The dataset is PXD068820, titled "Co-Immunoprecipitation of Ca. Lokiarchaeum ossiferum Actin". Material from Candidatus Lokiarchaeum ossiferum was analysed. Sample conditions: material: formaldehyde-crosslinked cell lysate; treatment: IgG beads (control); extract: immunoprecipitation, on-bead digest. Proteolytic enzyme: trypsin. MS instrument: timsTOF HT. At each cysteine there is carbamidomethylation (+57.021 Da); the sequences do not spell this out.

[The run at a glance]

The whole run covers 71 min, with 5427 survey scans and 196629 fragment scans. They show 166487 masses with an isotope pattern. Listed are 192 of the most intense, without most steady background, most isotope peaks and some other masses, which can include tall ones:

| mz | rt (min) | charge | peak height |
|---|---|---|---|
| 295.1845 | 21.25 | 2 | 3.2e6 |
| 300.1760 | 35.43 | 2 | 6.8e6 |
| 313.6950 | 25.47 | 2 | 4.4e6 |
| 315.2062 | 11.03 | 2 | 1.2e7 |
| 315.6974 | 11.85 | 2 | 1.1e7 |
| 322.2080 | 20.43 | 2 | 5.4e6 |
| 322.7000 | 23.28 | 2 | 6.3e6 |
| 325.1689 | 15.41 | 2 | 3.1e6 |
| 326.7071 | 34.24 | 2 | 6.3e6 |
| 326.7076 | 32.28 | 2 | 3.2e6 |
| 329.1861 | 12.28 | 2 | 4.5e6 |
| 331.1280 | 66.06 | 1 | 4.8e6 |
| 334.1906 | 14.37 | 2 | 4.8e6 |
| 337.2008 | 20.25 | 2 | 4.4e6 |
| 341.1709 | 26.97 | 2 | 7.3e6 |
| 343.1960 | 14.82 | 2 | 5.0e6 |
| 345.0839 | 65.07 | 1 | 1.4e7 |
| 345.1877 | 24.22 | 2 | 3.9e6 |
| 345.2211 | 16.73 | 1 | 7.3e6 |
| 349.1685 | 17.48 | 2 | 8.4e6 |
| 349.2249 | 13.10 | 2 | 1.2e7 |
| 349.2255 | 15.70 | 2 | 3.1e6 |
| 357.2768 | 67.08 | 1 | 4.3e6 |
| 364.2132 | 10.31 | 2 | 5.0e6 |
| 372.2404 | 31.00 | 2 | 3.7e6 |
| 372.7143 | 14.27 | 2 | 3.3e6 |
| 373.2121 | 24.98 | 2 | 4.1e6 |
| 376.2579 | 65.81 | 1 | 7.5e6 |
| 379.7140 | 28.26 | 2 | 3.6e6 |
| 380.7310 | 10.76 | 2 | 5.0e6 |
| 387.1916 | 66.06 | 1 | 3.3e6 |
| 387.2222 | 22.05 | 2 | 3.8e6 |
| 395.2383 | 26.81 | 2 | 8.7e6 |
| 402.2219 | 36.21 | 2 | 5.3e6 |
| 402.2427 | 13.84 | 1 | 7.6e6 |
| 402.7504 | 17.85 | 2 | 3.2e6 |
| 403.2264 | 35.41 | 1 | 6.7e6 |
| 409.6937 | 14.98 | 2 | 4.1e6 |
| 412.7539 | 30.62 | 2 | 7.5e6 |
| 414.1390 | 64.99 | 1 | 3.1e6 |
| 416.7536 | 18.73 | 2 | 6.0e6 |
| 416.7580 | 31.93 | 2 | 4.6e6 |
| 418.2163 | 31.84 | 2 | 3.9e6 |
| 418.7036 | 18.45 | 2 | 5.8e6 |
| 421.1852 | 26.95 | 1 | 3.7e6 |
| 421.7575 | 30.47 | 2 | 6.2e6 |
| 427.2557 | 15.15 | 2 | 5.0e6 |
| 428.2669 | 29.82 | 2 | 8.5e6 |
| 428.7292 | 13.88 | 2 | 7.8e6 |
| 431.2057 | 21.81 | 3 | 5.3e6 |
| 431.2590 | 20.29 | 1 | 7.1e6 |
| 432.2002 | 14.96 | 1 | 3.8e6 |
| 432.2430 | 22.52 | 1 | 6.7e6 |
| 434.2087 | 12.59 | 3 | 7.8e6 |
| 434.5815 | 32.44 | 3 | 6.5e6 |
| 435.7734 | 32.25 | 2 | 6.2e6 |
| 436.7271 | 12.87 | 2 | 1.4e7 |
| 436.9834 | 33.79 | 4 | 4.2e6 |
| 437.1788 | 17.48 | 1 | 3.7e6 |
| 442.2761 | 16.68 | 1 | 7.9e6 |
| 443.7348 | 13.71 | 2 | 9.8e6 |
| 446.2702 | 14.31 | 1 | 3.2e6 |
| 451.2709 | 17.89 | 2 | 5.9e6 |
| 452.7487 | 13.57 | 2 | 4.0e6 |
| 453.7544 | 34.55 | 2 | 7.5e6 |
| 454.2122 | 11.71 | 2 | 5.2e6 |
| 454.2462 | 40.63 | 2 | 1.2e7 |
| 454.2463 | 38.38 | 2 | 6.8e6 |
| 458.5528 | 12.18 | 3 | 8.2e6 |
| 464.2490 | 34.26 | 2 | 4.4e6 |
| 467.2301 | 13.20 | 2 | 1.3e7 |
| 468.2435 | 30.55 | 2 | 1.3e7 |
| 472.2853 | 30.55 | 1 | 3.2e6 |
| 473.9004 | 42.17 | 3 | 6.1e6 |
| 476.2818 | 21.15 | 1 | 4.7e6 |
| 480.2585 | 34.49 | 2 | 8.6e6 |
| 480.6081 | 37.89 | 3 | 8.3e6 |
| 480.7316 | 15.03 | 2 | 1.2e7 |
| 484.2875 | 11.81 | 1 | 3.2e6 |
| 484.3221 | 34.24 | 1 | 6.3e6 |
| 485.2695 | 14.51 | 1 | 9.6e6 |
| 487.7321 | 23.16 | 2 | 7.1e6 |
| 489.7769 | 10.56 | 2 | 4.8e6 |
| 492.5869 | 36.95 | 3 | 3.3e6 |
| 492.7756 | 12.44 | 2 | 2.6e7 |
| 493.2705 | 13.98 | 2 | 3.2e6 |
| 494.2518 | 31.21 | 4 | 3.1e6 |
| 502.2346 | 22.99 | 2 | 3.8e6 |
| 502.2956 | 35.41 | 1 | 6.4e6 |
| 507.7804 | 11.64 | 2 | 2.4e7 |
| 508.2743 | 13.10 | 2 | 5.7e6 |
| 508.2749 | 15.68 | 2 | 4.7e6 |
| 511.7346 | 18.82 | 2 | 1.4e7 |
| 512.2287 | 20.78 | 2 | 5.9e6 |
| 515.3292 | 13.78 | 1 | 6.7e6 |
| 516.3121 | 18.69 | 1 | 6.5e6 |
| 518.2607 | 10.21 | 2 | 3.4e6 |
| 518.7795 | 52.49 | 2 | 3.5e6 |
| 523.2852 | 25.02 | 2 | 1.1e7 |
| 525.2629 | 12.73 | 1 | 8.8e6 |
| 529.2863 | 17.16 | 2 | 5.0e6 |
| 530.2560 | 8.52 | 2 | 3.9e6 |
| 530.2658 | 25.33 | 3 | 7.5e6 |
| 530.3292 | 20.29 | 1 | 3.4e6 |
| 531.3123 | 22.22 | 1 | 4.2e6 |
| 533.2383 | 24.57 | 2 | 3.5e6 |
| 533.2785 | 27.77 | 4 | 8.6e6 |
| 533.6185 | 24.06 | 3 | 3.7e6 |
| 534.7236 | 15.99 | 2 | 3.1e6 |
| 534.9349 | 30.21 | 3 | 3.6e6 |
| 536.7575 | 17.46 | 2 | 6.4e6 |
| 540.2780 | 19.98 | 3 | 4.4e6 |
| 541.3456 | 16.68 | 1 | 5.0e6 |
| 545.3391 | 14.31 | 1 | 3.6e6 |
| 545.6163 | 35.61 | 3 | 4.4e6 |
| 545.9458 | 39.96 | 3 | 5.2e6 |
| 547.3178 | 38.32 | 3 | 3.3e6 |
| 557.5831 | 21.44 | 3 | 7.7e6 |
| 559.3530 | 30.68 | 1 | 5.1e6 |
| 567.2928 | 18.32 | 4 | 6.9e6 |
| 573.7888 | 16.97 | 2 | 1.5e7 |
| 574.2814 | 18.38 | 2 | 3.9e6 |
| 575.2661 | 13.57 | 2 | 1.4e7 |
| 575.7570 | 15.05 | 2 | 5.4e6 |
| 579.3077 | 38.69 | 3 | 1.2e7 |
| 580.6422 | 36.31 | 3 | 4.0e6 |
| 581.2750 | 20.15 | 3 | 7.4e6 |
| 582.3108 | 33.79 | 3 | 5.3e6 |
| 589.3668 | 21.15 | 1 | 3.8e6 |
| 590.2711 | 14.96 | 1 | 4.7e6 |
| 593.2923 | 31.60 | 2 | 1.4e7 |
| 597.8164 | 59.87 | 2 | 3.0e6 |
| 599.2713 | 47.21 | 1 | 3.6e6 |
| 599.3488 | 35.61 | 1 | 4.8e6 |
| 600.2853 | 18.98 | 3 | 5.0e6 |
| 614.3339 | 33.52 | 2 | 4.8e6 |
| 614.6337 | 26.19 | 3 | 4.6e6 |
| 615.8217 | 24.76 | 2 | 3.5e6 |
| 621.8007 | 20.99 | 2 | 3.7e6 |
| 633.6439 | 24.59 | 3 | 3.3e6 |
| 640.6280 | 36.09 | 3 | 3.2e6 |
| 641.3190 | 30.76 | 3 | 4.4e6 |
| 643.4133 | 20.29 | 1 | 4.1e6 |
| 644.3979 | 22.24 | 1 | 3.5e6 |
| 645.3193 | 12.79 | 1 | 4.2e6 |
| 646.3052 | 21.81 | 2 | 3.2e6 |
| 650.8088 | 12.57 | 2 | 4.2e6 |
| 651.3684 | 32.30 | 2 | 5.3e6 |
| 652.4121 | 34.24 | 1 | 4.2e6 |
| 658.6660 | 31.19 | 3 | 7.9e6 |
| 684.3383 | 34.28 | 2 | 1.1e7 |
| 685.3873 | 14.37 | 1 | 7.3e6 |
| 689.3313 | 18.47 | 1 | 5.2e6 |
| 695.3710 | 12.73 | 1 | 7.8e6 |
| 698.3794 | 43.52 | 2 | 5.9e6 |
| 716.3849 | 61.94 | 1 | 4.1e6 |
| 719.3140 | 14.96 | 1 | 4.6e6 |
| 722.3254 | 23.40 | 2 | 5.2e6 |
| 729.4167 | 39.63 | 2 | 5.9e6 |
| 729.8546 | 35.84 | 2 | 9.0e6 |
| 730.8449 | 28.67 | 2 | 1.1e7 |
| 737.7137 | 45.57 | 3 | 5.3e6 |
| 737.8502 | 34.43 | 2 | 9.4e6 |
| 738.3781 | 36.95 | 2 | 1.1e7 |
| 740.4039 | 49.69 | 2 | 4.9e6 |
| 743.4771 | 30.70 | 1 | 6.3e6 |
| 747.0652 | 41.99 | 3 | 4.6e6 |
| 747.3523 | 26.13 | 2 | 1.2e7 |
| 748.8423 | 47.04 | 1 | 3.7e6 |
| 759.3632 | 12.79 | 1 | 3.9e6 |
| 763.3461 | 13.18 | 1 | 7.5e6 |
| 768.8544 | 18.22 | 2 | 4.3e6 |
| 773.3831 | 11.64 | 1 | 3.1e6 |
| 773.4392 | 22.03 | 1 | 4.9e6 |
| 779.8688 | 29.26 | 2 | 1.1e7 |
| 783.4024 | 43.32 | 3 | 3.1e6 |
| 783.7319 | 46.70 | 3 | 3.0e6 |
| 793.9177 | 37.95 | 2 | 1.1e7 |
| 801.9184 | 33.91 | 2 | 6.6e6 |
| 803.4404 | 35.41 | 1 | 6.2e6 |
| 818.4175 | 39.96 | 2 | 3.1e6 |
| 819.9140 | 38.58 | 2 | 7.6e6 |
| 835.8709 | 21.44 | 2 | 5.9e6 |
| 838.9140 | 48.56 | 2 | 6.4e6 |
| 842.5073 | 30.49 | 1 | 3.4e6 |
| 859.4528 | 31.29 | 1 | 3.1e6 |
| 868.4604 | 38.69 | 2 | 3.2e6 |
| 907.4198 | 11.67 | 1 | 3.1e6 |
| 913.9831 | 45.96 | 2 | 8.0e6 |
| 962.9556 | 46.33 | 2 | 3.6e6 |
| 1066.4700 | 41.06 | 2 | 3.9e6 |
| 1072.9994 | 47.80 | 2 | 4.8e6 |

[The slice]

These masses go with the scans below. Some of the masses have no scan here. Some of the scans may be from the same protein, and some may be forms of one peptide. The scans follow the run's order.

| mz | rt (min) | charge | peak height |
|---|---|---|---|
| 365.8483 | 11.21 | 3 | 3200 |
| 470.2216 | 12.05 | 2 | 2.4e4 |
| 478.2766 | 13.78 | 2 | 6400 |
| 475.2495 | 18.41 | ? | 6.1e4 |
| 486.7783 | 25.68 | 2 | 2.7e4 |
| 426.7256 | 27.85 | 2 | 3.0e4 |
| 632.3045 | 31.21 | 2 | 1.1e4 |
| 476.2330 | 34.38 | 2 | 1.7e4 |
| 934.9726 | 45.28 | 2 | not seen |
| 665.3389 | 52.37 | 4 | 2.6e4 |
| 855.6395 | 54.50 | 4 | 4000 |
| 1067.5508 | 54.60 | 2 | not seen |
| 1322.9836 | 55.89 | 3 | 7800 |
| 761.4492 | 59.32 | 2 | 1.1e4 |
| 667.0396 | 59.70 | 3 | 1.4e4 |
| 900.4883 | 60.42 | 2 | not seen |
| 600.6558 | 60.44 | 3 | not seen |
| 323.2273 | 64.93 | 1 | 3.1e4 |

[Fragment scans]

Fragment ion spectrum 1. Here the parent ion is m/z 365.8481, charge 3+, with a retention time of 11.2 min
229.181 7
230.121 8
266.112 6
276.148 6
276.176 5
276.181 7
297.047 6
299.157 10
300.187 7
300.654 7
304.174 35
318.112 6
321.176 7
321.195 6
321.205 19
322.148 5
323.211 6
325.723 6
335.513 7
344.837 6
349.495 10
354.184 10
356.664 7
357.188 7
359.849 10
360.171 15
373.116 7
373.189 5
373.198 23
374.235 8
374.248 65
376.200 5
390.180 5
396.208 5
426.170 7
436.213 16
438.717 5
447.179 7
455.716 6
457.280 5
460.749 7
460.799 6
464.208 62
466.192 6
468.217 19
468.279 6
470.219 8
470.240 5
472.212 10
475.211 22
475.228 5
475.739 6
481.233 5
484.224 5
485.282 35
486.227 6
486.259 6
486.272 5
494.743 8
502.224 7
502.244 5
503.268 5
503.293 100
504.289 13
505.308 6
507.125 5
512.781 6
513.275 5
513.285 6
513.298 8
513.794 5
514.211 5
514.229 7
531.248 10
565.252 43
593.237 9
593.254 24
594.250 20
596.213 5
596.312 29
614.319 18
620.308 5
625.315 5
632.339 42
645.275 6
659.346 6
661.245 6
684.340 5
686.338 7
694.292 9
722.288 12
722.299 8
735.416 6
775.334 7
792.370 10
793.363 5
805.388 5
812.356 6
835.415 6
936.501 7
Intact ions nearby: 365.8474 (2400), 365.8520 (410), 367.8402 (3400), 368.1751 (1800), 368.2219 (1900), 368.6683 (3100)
Explained peaks: 276.181 a2, 304.174 b2, 357.188 int EAR, 359.849 parent-H2O³⁺, 360.171 parent-NH3³⁺, 374.248 y3, 436.213 a3, 447.179 b3-NH3, 464.208 b3, 470.219 y7²⁺, 475.211 b7²⁺, 485.282 y4-H2O, 486.227 int EEAR, 486.272 y4-NH3, 503.293 y4, 565.252 a4, 593.254 b4, 614.319 y5-H2O, 632.339 y5, 694.292 a5, 722.288 b5, 775.334 b6-H2O, 792.370 y6
Shortlist: {"RFCEEARK": "99%"}

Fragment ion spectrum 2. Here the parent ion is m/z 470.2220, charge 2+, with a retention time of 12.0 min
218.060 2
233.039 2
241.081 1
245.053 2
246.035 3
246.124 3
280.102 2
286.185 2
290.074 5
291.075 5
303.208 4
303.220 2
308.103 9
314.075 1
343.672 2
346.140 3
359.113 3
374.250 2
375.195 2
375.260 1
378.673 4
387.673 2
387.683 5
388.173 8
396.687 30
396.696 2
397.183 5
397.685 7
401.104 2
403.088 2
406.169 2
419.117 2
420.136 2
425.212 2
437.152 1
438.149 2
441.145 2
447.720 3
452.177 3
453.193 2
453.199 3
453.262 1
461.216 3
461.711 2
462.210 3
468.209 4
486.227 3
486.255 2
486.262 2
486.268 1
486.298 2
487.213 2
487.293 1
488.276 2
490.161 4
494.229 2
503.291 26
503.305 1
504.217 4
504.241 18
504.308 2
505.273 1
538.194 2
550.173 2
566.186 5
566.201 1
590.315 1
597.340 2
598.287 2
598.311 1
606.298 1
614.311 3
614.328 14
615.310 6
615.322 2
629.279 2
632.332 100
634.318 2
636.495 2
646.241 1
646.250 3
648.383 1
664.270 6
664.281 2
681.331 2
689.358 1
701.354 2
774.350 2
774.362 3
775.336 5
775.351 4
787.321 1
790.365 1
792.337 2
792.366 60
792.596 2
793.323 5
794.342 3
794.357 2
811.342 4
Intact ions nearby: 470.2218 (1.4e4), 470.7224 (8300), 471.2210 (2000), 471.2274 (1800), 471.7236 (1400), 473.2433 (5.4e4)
Against scan 1, this peptide measures about 156.09 Da lighter. Shared peaks include scan 1's y3, y4, y5 and y6. Moved by the same mass: scan 1's b4 to 437.152 (b3 here), b5 to 566.186 (b4 here).
Explained peaks: 286.185 y2-NH3, 303.208 y2, 308.103 b2, 374.250 y3, 387.683 y6-H2O²⁺, 388.173 y6-NH3²⁺, 396.687 y6²⁺, 437.152 b3, 461.216 parent-H2O²⁺, 461.711 parent-NH3²⁺, 486.227 int EEAR, 486.268 y4-NH3, 490.161 int CEEA, 503.291 y4, 538.194 a4, 566.186 b4, 614.328 y5-H2O, 615.310 y5-NH3, 632.332 y5, 774.362 y6-H2O, 775.336 y6-NH3, 792.366 y6, 793.323 b6
Shortlist: {"FCEEARK": "99%"}

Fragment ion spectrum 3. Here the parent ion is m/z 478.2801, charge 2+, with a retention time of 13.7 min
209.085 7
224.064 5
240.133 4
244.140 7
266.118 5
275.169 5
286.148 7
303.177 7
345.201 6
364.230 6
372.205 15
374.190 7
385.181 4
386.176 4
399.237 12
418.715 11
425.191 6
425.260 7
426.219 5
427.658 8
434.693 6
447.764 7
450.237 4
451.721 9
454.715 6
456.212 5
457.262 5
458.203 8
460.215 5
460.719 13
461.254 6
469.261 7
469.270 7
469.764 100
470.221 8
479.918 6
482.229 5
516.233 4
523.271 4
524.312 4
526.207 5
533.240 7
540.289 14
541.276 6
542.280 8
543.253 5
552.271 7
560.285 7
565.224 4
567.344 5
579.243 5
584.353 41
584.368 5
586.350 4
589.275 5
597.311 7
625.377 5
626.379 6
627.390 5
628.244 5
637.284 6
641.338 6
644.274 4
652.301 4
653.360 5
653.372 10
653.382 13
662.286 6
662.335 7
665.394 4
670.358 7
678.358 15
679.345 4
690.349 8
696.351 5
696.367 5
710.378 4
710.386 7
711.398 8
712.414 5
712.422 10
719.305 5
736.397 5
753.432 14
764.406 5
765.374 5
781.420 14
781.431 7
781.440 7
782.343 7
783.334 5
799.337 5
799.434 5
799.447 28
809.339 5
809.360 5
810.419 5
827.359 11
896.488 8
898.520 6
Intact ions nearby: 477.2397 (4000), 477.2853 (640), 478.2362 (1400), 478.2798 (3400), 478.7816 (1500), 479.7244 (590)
Explained peaks: 244.140 b2, 286.148 y3-NH3, 303.177 y3, 372.205 b3, 399.237 y4-NH3, 469.261 b4, 469.270 parent-H2O²⁺, 469.764 parent-NH3²⁺, 523.271 b5-NH3, 540.289 b5, 584.353 y6, 625.377 a6, 653.372 b6, 710.386 b7, 712.414 y7, 753.432 a8, 764.406 b8-NH3, 781.431 b8, 799.447 y8
Shortlist: {"RSQPAIGAR": "99%"}

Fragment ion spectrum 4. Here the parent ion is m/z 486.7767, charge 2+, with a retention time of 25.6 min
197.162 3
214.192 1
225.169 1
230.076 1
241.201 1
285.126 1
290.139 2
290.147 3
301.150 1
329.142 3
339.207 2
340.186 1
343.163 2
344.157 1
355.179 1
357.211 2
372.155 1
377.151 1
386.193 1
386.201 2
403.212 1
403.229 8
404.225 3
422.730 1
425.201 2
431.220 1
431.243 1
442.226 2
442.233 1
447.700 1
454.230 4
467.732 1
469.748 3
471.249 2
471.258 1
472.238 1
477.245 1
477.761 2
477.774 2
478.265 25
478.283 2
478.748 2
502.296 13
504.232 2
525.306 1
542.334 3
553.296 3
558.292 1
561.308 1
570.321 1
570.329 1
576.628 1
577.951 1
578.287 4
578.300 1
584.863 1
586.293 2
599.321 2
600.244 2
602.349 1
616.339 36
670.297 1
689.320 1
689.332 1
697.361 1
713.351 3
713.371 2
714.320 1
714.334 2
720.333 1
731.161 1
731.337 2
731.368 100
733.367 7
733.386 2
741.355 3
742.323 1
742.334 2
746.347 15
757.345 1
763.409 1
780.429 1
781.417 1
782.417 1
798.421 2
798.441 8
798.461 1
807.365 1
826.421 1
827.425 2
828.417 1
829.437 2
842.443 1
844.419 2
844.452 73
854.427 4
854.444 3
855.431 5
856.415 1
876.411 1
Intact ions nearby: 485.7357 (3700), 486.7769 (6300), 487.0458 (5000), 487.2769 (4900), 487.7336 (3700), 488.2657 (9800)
Explained peaks: 214.192 a2, 230.076 int DN, 290.147 y2, 339.207 b3-H2O, 340.186 b3-NH3, 343.163 int LDN, 357.211 b3, 386.201 y3-NH3, 403.229 y3, 422.730 y7²⁺, 442.233 int LDNV, 454.230 b4-NH3, 471.258 b4, 477.774 parent-H2O²⁺, 478.265 parent-NH3²⁺, 502.296 y4, 553.296 b5-NH3, 570.321 b5, 599.321 y5-NH3, 616.339 y5, 713.351 y6-H2O, 714.334 y6-NH3, 731.368 y6, 780.429 b7-H2O, 781.417 b7-NH3, 798.441 b7, 827.425 y7-NH3, 844.452 y7
Shortlist: {"KLDNVLDR": "99%"}

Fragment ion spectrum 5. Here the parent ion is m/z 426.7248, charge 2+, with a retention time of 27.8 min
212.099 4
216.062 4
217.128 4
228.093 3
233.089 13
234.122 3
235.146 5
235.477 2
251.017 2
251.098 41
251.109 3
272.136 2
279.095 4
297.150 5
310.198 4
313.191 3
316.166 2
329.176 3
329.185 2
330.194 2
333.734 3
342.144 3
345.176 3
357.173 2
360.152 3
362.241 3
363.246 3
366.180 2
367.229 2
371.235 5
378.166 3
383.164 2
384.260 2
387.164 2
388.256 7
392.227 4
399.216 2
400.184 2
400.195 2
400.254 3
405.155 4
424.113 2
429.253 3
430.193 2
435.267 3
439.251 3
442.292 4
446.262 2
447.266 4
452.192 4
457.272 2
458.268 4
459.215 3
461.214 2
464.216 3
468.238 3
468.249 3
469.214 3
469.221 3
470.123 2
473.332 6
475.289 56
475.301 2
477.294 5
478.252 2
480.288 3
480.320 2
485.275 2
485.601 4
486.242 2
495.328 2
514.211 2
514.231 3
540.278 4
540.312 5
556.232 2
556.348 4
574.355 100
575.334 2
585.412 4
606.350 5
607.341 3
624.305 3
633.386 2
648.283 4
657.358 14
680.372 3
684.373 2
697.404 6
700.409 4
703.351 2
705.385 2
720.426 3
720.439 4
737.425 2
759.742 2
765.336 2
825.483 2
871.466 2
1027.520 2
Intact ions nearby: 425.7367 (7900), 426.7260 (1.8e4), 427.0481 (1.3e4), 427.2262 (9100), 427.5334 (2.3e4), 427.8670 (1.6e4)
Explained peaks: 279.095 b2, 329.185 int SQL, 360.152 b3-H2O, 371.235 y3-NH3, 378.166 b3, 388.256 y3, 457.272 y4-H2O, 458.268 y4-NH3, 475.289 y4, 556.348 y5-H2O, 574.355 y5, 737.425 y6
Shortlist: {"DYVSQLK": "45%"}

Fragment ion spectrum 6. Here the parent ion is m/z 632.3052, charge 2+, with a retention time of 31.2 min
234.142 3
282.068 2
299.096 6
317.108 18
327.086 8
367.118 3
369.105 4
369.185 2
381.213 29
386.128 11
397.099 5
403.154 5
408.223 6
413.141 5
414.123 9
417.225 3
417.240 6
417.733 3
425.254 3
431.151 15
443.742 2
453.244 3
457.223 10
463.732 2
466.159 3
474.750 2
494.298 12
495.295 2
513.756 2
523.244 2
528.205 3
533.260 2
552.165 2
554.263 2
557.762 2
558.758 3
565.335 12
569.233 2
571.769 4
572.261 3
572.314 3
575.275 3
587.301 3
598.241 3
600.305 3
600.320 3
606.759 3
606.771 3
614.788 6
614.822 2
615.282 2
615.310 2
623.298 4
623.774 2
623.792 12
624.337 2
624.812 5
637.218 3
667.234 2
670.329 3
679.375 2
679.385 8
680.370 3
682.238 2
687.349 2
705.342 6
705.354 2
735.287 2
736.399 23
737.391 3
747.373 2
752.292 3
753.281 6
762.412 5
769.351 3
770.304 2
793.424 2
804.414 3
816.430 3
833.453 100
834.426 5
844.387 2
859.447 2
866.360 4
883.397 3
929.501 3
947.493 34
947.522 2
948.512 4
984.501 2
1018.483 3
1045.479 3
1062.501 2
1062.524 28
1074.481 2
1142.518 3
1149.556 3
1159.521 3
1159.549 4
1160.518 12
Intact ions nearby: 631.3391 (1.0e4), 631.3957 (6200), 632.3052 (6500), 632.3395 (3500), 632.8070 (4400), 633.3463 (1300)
Explained peaks: 234.142 y2, 299.096 b3-H2O, 317.108 b3, 381.213 y3, 403.154 a4, 408.223 y8-H2O²⁺, 413.141 b4-H2O, 414.123 b4-NH3, 417.225 y8²⁺, 431.151 b4, 453.244 int PGNAI, 494.298 y4, 523.244 y10-NH3²⁺, 528.205 b5, 565.335 y5, 575.275 y11²⁺, 623.298 parent-H2O²⁺, 623.792 parent-NH3²⁺, 679.375 y6, 682.238 b7-NH3, 736.399 y7, 752.292 b8-H2O, 753.281 b8-NH3, 770.304 b8, 816.430 y8-NH3, 833.453 y8, 866.360 b9-NH3, 883.397 b9, 947.493 y9, 1045.479 y10-NH3, 1062.524 y10, 1149.556 y11
Shortlist: {"NSDNPGNAIFSK": "99%"}

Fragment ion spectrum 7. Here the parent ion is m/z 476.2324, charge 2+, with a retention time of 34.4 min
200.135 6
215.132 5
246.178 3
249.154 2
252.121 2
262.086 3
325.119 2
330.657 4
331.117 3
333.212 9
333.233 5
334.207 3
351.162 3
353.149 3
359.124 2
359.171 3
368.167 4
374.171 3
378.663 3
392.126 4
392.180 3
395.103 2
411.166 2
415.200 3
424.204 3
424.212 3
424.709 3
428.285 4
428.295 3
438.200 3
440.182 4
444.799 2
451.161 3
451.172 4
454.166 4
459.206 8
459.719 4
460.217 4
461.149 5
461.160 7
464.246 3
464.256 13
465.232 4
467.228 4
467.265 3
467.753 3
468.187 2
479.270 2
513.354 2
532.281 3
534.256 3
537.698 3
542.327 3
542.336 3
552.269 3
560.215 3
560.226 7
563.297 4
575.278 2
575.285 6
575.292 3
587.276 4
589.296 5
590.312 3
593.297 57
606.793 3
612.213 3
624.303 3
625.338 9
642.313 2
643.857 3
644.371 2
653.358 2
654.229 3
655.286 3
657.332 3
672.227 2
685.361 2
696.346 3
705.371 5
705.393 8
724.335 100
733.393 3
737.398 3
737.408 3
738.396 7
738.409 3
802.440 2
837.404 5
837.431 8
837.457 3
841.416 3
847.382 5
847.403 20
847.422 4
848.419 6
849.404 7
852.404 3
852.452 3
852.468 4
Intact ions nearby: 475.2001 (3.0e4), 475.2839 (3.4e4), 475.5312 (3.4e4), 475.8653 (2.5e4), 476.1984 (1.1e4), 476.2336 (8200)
Explained peaks: 246.178 y2, 333.212 y3, 359.171 b3, 374.171 int LME, 464.256 y4, 467.228 parent-H2O²⁺, 575.285 y5-H2O, 593.297 y5, 724.335 y6, 837.431 y7
Shortlist: {"NLMEMSVK": "99%"}

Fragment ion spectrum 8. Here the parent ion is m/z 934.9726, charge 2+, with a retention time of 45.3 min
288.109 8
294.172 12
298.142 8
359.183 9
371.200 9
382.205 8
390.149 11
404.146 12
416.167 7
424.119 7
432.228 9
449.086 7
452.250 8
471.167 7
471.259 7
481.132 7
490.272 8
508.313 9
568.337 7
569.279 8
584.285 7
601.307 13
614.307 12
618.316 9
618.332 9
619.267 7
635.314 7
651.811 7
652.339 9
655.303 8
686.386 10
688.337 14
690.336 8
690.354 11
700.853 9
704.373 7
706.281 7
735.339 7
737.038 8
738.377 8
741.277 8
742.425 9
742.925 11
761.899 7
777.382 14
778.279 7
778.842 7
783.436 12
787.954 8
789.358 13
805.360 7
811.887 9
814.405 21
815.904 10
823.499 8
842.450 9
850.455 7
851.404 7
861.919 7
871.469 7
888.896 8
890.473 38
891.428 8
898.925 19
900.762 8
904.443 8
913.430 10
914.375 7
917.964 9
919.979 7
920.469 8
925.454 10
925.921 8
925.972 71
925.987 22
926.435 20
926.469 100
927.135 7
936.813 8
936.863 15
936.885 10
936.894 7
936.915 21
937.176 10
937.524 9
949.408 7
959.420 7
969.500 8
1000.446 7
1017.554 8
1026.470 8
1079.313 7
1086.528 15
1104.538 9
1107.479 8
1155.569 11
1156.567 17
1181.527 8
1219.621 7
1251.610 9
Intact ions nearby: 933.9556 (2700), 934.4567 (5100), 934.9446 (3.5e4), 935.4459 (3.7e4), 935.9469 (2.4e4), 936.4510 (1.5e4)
Explained peaks: 371.200 y3, 452.250 b4-H2O, 569.279 y10-H2O²⁺, 584.285 b5-NH3, 601.307 b5, 686.386 y6, 783.436 y7, 814.405 y14²⁺, 842.450 b7, 861.919 b15²⁺, 925.972 parent-H2O²⁺, 926.469 parent-NH3²⁺, 1086.528 b9, 1155.569 y10, 1251.610 y11-NH3
Shortlist: {"QIIDMLQEDPTLTHSK": "99%"}

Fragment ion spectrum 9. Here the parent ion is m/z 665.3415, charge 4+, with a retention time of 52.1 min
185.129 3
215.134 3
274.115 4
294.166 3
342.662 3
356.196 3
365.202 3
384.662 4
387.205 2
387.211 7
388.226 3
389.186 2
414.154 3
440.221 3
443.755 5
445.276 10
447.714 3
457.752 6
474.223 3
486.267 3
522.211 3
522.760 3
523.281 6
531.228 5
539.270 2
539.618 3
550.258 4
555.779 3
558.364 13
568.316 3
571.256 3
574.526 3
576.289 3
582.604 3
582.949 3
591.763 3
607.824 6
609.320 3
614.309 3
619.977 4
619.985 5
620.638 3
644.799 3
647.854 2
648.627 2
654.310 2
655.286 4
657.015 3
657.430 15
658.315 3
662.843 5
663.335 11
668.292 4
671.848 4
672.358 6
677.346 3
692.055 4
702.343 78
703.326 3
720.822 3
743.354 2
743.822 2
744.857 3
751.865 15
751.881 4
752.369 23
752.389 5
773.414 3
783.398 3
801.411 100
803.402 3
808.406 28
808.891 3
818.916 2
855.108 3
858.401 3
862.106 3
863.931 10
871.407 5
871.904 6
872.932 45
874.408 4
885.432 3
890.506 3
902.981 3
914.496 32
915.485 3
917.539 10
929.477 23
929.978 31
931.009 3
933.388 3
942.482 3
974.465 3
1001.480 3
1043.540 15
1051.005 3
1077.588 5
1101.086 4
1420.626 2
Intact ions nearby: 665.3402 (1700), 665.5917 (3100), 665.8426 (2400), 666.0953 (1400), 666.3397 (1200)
Explained peaks: 185.129 int AL, 294.166 b5²⁺, 445.276 y4, 457.752 b8²⁺, 486.267 int TRVE, 531.228 int ELCQ, 539.270 y13³⁺, 558.364 y5, 607.824 y10²⁺, 619.985 y15³⁺, 657.430 y6, 663.335 y11-NH3²⁺, 671.848 y11²⁺, 702.343 b6, 743.354 y12-NH3²⁺, 751.865 y12²⁺, 752.369 y12²⁺ iso1, 773.414 a7, 783.398 b7-H2O, 801.411 b7, 808.406 y13²⁺, 863.931 y14-H2O²⁺, 871.407 b14²⁺, 871.904 b14²⁺ iso1, 872.932 y14²⁺, 914.496 b8, 917.539 y8, 929.477 y15²⁺, 929.978 y15²⁺ iso1, 1001.480 b16²⁺, 1043.540 b9, 1051.005 b17²⁺, 1077.588 y9
Shortlist: {"TTRVEDVLELCQHCPYVLNALK": "99%"}

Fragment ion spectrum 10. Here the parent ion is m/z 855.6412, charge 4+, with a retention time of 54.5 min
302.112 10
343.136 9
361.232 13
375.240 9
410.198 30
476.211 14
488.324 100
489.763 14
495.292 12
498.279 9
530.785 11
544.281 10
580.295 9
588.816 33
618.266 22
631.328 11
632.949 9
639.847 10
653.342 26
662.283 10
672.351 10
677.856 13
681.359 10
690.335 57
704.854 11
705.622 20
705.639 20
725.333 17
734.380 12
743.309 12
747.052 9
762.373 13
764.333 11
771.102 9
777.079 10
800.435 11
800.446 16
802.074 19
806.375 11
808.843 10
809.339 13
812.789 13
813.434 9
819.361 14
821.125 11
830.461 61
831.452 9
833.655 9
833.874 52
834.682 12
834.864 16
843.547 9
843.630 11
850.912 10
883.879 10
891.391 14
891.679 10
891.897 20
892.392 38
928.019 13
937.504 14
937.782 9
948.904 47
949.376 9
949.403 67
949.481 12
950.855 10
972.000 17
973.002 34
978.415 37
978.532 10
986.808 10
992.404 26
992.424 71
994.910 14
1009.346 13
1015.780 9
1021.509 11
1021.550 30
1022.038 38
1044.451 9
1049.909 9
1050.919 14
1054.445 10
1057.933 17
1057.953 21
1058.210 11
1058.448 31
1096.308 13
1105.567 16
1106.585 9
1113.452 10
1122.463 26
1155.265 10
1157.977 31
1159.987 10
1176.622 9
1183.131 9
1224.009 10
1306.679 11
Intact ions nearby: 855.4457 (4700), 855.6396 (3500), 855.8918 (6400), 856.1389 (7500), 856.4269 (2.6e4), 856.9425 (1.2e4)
Explained peaks: 375.240 b3, 476.211 int FQAE, 488.324 b4, 580.295 b10-NH3²⁺, 588.816 b10²⁺, 653.342 b11²⁺, 690.335 y12²⁺, 705.622 y19³⁺, 762.373 b13²⁺, 800.446 y7, 813.434 b7-NH3, 830.461 b7, 833.874 y15²⁺, 891.391 y16²⁺, 891.897 y16²⁺ iso1, 892.392 y16²⁺ iso2, 937.504 y8, 948.904 y17²⁺, 949.403 y17²⁺ iso1, 992.424 y18²⁺, 1015.780 y27³⁺, 1057.933 y19²⁺, 1113.452 y20-H2O²⁺, 1122.463 y20²⁺, 1157.977 y21²⁺, 1176.622 b10
Shortlist: {"KFVLPMNFQAEMSDDGDDPCANHPLCALAR": "90%"}

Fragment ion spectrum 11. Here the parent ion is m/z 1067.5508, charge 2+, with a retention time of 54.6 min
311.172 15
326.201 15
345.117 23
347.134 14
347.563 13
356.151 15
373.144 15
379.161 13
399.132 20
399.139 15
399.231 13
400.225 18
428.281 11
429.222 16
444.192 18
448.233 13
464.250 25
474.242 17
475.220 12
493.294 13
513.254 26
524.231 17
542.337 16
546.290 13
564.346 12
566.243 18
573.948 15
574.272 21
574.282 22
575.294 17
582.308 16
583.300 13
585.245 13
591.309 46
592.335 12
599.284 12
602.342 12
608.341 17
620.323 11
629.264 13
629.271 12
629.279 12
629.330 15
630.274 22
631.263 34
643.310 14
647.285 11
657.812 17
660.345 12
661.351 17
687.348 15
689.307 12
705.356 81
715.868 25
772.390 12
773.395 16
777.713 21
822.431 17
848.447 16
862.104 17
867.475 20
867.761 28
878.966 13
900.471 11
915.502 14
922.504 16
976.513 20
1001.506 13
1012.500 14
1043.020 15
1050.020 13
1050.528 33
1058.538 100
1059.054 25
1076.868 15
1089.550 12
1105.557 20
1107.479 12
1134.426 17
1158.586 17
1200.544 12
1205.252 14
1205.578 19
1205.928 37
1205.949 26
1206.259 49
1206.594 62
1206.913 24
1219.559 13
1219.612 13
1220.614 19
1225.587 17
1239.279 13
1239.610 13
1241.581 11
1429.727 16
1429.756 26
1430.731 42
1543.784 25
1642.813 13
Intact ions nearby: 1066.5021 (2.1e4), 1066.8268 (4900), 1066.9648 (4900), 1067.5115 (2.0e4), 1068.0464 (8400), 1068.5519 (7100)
Explained peaks: 311.172 int VNP, 379.161 b3, 474.242 b4-H2O, 475.220 b4-NH3, 574.282 b5-NH3, 591.309 b5, 602.342 y5-H2O, 687.348 b6-H2O, 705.356 b6, 772.390 y13²⁺, 848.447 y7, 915.502 b8, 976.513 y8, 1012.500 b9-NH3, 1058.538 parent-H2O²⁺, 1059.054 parent-NH3²⁺, 1105.557 y9, 1158.586 b10, 1219.612 y10, 1220.614 y10 iso1, 1429.727 y12, 1543.784 y13, 1642.813 b14
Shortlist: {"QYSIVNPINEQDLQMTLK": "90%"}

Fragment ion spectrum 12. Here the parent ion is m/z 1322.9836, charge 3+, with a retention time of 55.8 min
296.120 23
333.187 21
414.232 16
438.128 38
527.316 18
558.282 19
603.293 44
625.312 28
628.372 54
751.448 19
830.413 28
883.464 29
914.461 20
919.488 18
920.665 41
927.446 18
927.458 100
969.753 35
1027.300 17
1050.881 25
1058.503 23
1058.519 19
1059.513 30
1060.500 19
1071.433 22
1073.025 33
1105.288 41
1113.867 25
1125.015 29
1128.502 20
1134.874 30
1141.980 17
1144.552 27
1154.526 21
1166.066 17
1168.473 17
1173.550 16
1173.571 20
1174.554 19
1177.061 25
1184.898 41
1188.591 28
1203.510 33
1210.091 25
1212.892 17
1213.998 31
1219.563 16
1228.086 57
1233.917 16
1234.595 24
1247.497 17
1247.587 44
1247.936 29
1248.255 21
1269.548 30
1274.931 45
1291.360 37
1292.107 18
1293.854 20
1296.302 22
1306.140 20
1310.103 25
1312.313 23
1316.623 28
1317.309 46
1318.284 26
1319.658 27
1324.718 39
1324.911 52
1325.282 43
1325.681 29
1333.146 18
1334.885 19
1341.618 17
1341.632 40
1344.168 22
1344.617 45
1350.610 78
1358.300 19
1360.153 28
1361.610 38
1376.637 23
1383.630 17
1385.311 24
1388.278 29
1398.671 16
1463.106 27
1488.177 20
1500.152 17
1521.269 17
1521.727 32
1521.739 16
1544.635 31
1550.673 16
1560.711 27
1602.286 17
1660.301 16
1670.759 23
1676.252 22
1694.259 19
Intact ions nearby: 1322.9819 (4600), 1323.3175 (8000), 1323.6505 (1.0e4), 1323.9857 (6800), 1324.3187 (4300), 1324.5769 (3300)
Explained peaks: none made
Shortlist: no peptide assigned

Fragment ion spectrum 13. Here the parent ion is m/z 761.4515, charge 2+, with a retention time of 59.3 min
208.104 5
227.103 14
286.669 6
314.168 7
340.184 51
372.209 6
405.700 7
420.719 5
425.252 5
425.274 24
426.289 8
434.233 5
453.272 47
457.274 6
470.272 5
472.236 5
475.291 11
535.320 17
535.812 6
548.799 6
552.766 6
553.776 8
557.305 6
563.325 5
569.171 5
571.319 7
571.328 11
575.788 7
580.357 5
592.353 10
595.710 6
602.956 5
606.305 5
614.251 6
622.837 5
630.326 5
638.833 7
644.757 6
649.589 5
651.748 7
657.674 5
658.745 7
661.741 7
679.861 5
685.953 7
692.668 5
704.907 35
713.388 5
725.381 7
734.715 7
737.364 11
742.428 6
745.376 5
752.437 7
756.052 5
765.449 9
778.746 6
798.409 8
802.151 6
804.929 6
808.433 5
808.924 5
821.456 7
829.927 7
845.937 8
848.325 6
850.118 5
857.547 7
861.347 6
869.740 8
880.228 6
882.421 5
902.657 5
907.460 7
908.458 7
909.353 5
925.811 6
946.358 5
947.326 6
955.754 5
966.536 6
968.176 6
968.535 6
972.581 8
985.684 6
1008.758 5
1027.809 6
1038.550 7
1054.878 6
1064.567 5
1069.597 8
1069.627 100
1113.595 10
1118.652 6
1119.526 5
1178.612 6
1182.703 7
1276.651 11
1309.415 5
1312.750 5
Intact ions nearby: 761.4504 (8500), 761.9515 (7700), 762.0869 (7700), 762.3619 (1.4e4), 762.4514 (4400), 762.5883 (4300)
Explained peaks: 340.184 b3, 425.274 a4, 453.272 b4, 457.274 y5-H2O, 475.291 y5, 535.320 y11²⁺, 704.907 y14²⁺, 752.437 parent-H2O²⁺, 857.547 y9, 972.581 y10, 1069.627 y11, 1118.652 b11, 1182.703 y12
Shortlist: {"LPEIPDLAVVAVSAK": "99%"}

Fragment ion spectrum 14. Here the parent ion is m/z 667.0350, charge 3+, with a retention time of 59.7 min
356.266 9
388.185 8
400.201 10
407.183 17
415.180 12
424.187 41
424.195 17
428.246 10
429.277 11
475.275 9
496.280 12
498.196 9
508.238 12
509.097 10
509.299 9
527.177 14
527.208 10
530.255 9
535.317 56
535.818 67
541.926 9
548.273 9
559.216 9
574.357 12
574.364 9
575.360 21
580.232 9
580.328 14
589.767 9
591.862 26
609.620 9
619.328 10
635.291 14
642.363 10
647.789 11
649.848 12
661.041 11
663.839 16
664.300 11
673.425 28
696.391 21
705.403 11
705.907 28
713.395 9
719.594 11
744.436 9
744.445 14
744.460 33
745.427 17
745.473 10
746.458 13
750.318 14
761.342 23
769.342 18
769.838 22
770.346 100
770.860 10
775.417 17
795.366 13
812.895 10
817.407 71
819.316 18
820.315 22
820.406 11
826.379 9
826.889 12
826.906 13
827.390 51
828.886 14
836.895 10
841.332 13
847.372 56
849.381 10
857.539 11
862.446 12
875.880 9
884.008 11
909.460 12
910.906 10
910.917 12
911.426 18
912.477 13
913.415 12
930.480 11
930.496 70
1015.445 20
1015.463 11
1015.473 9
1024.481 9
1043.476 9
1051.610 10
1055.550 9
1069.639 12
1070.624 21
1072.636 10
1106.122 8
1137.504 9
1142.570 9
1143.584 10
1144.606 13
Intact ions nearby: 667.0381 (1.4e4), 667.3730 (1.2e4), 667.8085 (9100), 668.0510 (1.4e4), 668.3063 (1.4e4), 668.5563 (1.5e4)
Against scan 13, this peptide measures about 477.19 Da heavier. The peaks in common include that scan's y9, y11 and y11²⁺.
Explained peaks: 400.201 b7-H2O²⁺, 429.277 y9²⁺, 496.280 int PDLAV, 535.317 y11²⁺, 535.818 y11²⁺ iso1, 574.357 y6, 591.862 y12²⁺, 619.328 b11-H2O²⁺, 661.041 parent-H2O³⁺, 663.839 b12²⁺, 673.425 y7, 696.391 y14-NH3²⁺, 713.395 b13²⁺, 744.460 y8, 817.407 b7, 857.539 y9, 912.477 b8-H2O, 930.496 b8, 1051.610 y11-H2O, 1069.639 y11, 1142.570 b10
Shortlist: {"SFDKLPEIPDLAVVAVSAK": "90%"}

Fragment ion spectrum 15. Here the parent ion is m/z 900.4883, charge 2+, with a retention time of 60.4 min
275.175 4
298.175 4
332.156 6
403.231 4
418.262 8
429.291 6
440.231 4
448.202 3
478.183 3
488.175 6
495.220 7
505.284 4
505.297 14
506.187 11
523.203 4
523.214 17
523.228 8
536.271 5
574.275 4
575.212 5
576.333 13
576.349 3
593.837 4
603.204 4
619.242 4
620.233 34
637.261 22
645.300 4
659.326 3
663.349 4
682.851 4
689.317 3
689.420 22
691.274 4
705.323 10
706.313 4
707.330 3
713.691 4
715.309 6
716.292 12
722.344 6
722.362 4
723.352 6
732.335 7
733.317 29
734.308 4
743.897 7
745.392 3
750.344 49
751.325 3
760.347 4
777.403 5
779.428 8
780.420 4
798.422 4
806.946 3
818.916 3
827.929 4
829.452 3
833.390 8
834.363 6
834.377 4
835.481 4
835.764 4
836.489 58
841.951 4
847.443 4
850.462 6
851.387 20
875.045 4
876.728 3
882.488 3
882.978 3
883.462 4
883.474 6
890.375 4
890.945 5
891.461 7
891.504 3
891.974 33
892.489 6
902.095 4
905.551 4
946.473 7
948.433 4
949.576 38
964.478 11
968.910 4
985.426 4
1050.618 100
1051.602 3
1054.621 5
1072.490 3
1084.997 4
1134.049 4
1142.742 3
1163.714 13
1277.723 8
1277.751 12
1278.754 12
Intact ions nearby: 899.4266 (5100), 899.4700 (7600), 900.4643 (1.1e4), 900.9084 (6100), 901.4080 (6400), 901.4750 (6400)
Explained peaks: 418.262 y4, 495.220 a5, 505.297 y5, 506.187 b5-NH3, 523.214 b5, 576.333 y6, 619.242 b6-H2O, 620.233 b6-NH3, 637.261 b6, 689.420 y7, 722.344 a7, 732.335 b7-H2O, 733.317 b7-NH3, 750.344 b7, 833.390 b8-H2O, 834.363 b8-NH3, 836.489 y8, 851.387 b8, 891.461 parent-H2O²⁺, 891.974 parent-NH3²⁺, 946.473 b9-H2O, 949.576 y9, 964.478 b9, 1050.618 y10, 1163.714 y11, 1277.751 y12, 1278.754 y12 iso1
Shortlist: {"TSGNYNITIFLASASLK": "99%"}

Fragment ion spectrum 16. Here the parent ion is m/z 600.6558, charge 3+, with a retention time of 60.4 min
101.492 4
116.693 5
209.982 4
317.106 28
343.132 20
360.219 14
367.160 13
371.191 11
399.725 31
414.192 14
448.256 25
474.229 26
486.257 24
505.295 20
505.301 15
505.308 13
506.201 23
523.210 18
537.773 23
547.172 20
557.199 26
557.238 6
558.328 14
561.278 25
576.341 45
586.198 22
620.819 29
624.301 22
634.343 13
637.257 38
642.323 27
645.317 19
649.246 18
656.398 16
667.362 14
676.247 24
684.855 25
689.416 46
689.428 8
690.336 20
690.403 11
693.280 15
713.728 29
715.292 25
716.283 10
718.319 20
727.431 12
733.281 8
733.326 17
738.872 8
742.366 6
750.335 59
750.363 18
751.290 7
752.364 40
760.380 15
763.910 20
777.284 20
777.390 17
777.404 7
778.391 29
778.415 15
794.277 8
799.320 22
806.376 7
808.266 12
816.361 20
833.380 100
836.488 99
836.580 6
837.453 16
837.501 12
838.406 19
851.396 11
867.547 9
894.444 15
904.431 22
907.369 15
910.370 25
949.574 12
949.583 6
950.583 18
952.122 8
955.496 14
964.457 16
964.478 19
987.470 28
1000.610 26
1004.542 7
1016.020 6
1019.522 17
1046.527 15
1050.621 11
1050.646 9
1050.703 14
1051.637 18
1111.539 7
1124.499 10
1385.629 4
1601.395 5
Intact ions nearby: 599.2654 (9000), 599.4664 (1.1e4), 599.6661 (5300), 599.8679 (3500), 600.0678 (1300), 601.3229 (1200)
Same neutral mass as scan 15, at another charge and at about the same time. Recurring here: scan 15's b8, b9, y5, y6, y7, y8, y9 and y10.
Explained peaks: 505.301 y5, 523.210 b5, 558.328 y6-H2O, 576.341 y6, 637.257 b6, 689.416 y7, 733.326 b7-NH3, 750.335 b7, 833.380 b8-H2O, 836.488 y8, 851.396 b8, 949.574 y9, 964.478 b9, 1050.621 y10, 1111.539 b10
Shortlist: {"TSGNYNITIFLASASLK": "99%"}

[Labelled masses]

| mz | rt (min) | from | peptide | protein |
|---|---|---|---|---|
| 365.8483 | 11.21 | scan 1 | RFCEEARK | Acetate--CoA ligase [ADP-forming] II subunit alpha (A0ABY6HWH2) |
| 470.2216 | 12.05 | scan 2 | FCEEARK | Acetate--CoA ligase [ADP-forming] II subunit alpha (A0ABY6HWH2) |
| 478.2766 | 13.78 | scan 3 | RSQPAIGAR | HTH asnC-type domain-containing protein (A0ABY6HR49) |
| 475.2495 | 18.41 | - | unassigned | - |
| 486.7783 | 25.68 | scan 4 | KLDNVLDR | HTH asnC-type domain-containing protein (A0ABY6HR49) |
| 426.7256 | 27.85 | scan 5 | DYVSQLK (only a guess) | HTH asnC-type domain-containing protein (A0ABY6HR49), if the peptide is right |
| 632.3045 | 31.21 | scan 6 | NSDNPGNAIFSK | Acetate--CoA ligase [ADP-forming] II subunit alpha (A0ABY6HWH2) |
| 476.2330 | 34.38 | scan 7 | NLMEMSVK | Acetate--CoA ligase [ADP-forming] II subunit alpha (A0ABY6HWH2) |
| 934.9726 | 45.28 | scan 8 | QIIDMLQEDPTLTHSK | HTH asnC-type domain-containing protein (A0ABY6HR49) |
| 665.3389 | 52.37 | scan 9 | TTRVEDVLELCQHCPYVLNALK | HTH asnC-type domain-containing protein (A0ABY6HR49) |
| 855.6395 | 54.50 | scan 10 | KFVLPMNFQAEMSDDGDDPCANHPLCALAR | HTH asnC-type domain-containing protein (A0ABY6HR49) |
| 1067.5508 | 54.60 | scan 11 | QYSIVNPINEQDLQMTLK | Acetate--CoA ligase [ADP-forming] II subunit alpha (A0ABY6HWH2) |
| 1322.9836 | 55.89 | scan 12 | unassigned | - |
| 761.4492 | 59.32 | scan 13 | LPEIPDLAVVAVSAK | Acetate--CoA ligase [ADP-forming] II subunit alpha (A0ABY6HWH2) |
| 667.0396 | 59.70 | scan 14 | SFDKLPEIPDLAVVAVSAK | Acetate--CoA ligase [ADP-forming] II subunit alpha (A0ABY6HWH2) |
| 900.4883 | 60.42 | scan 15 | TSGNYNITIFLASASLK | HTH asnC-type domain-containing protein (A0ABY6HR49) |
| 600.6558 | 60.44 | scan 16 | TSGNYNITIFLASASLK | HTH asnC-type domain-containing protein (A0ABY6HR49) |
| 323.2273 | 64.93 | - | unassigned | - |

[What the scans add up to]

- Scans 1, 2, 6, 7, 11, 13 and 14: 7 peptides of Acetate--CoA ligase [ADP-forming] II subunit alpha (NEF87_004163, A0ABY6HWH2). These scans cover residues 29-48, 67-85, 235-242 and 282-299 of its 487 residues.
- Scans 3, 4, 8, 9, 10, 15 and 16: 6 peptides of HTH asnC-type domain-containing protein (NEF87_001334, A0ABY6HR49). These scans cover residues 13-28, 35-43, 76-122 and 144-173 of its 187 residues. Scan 5 may belong here too.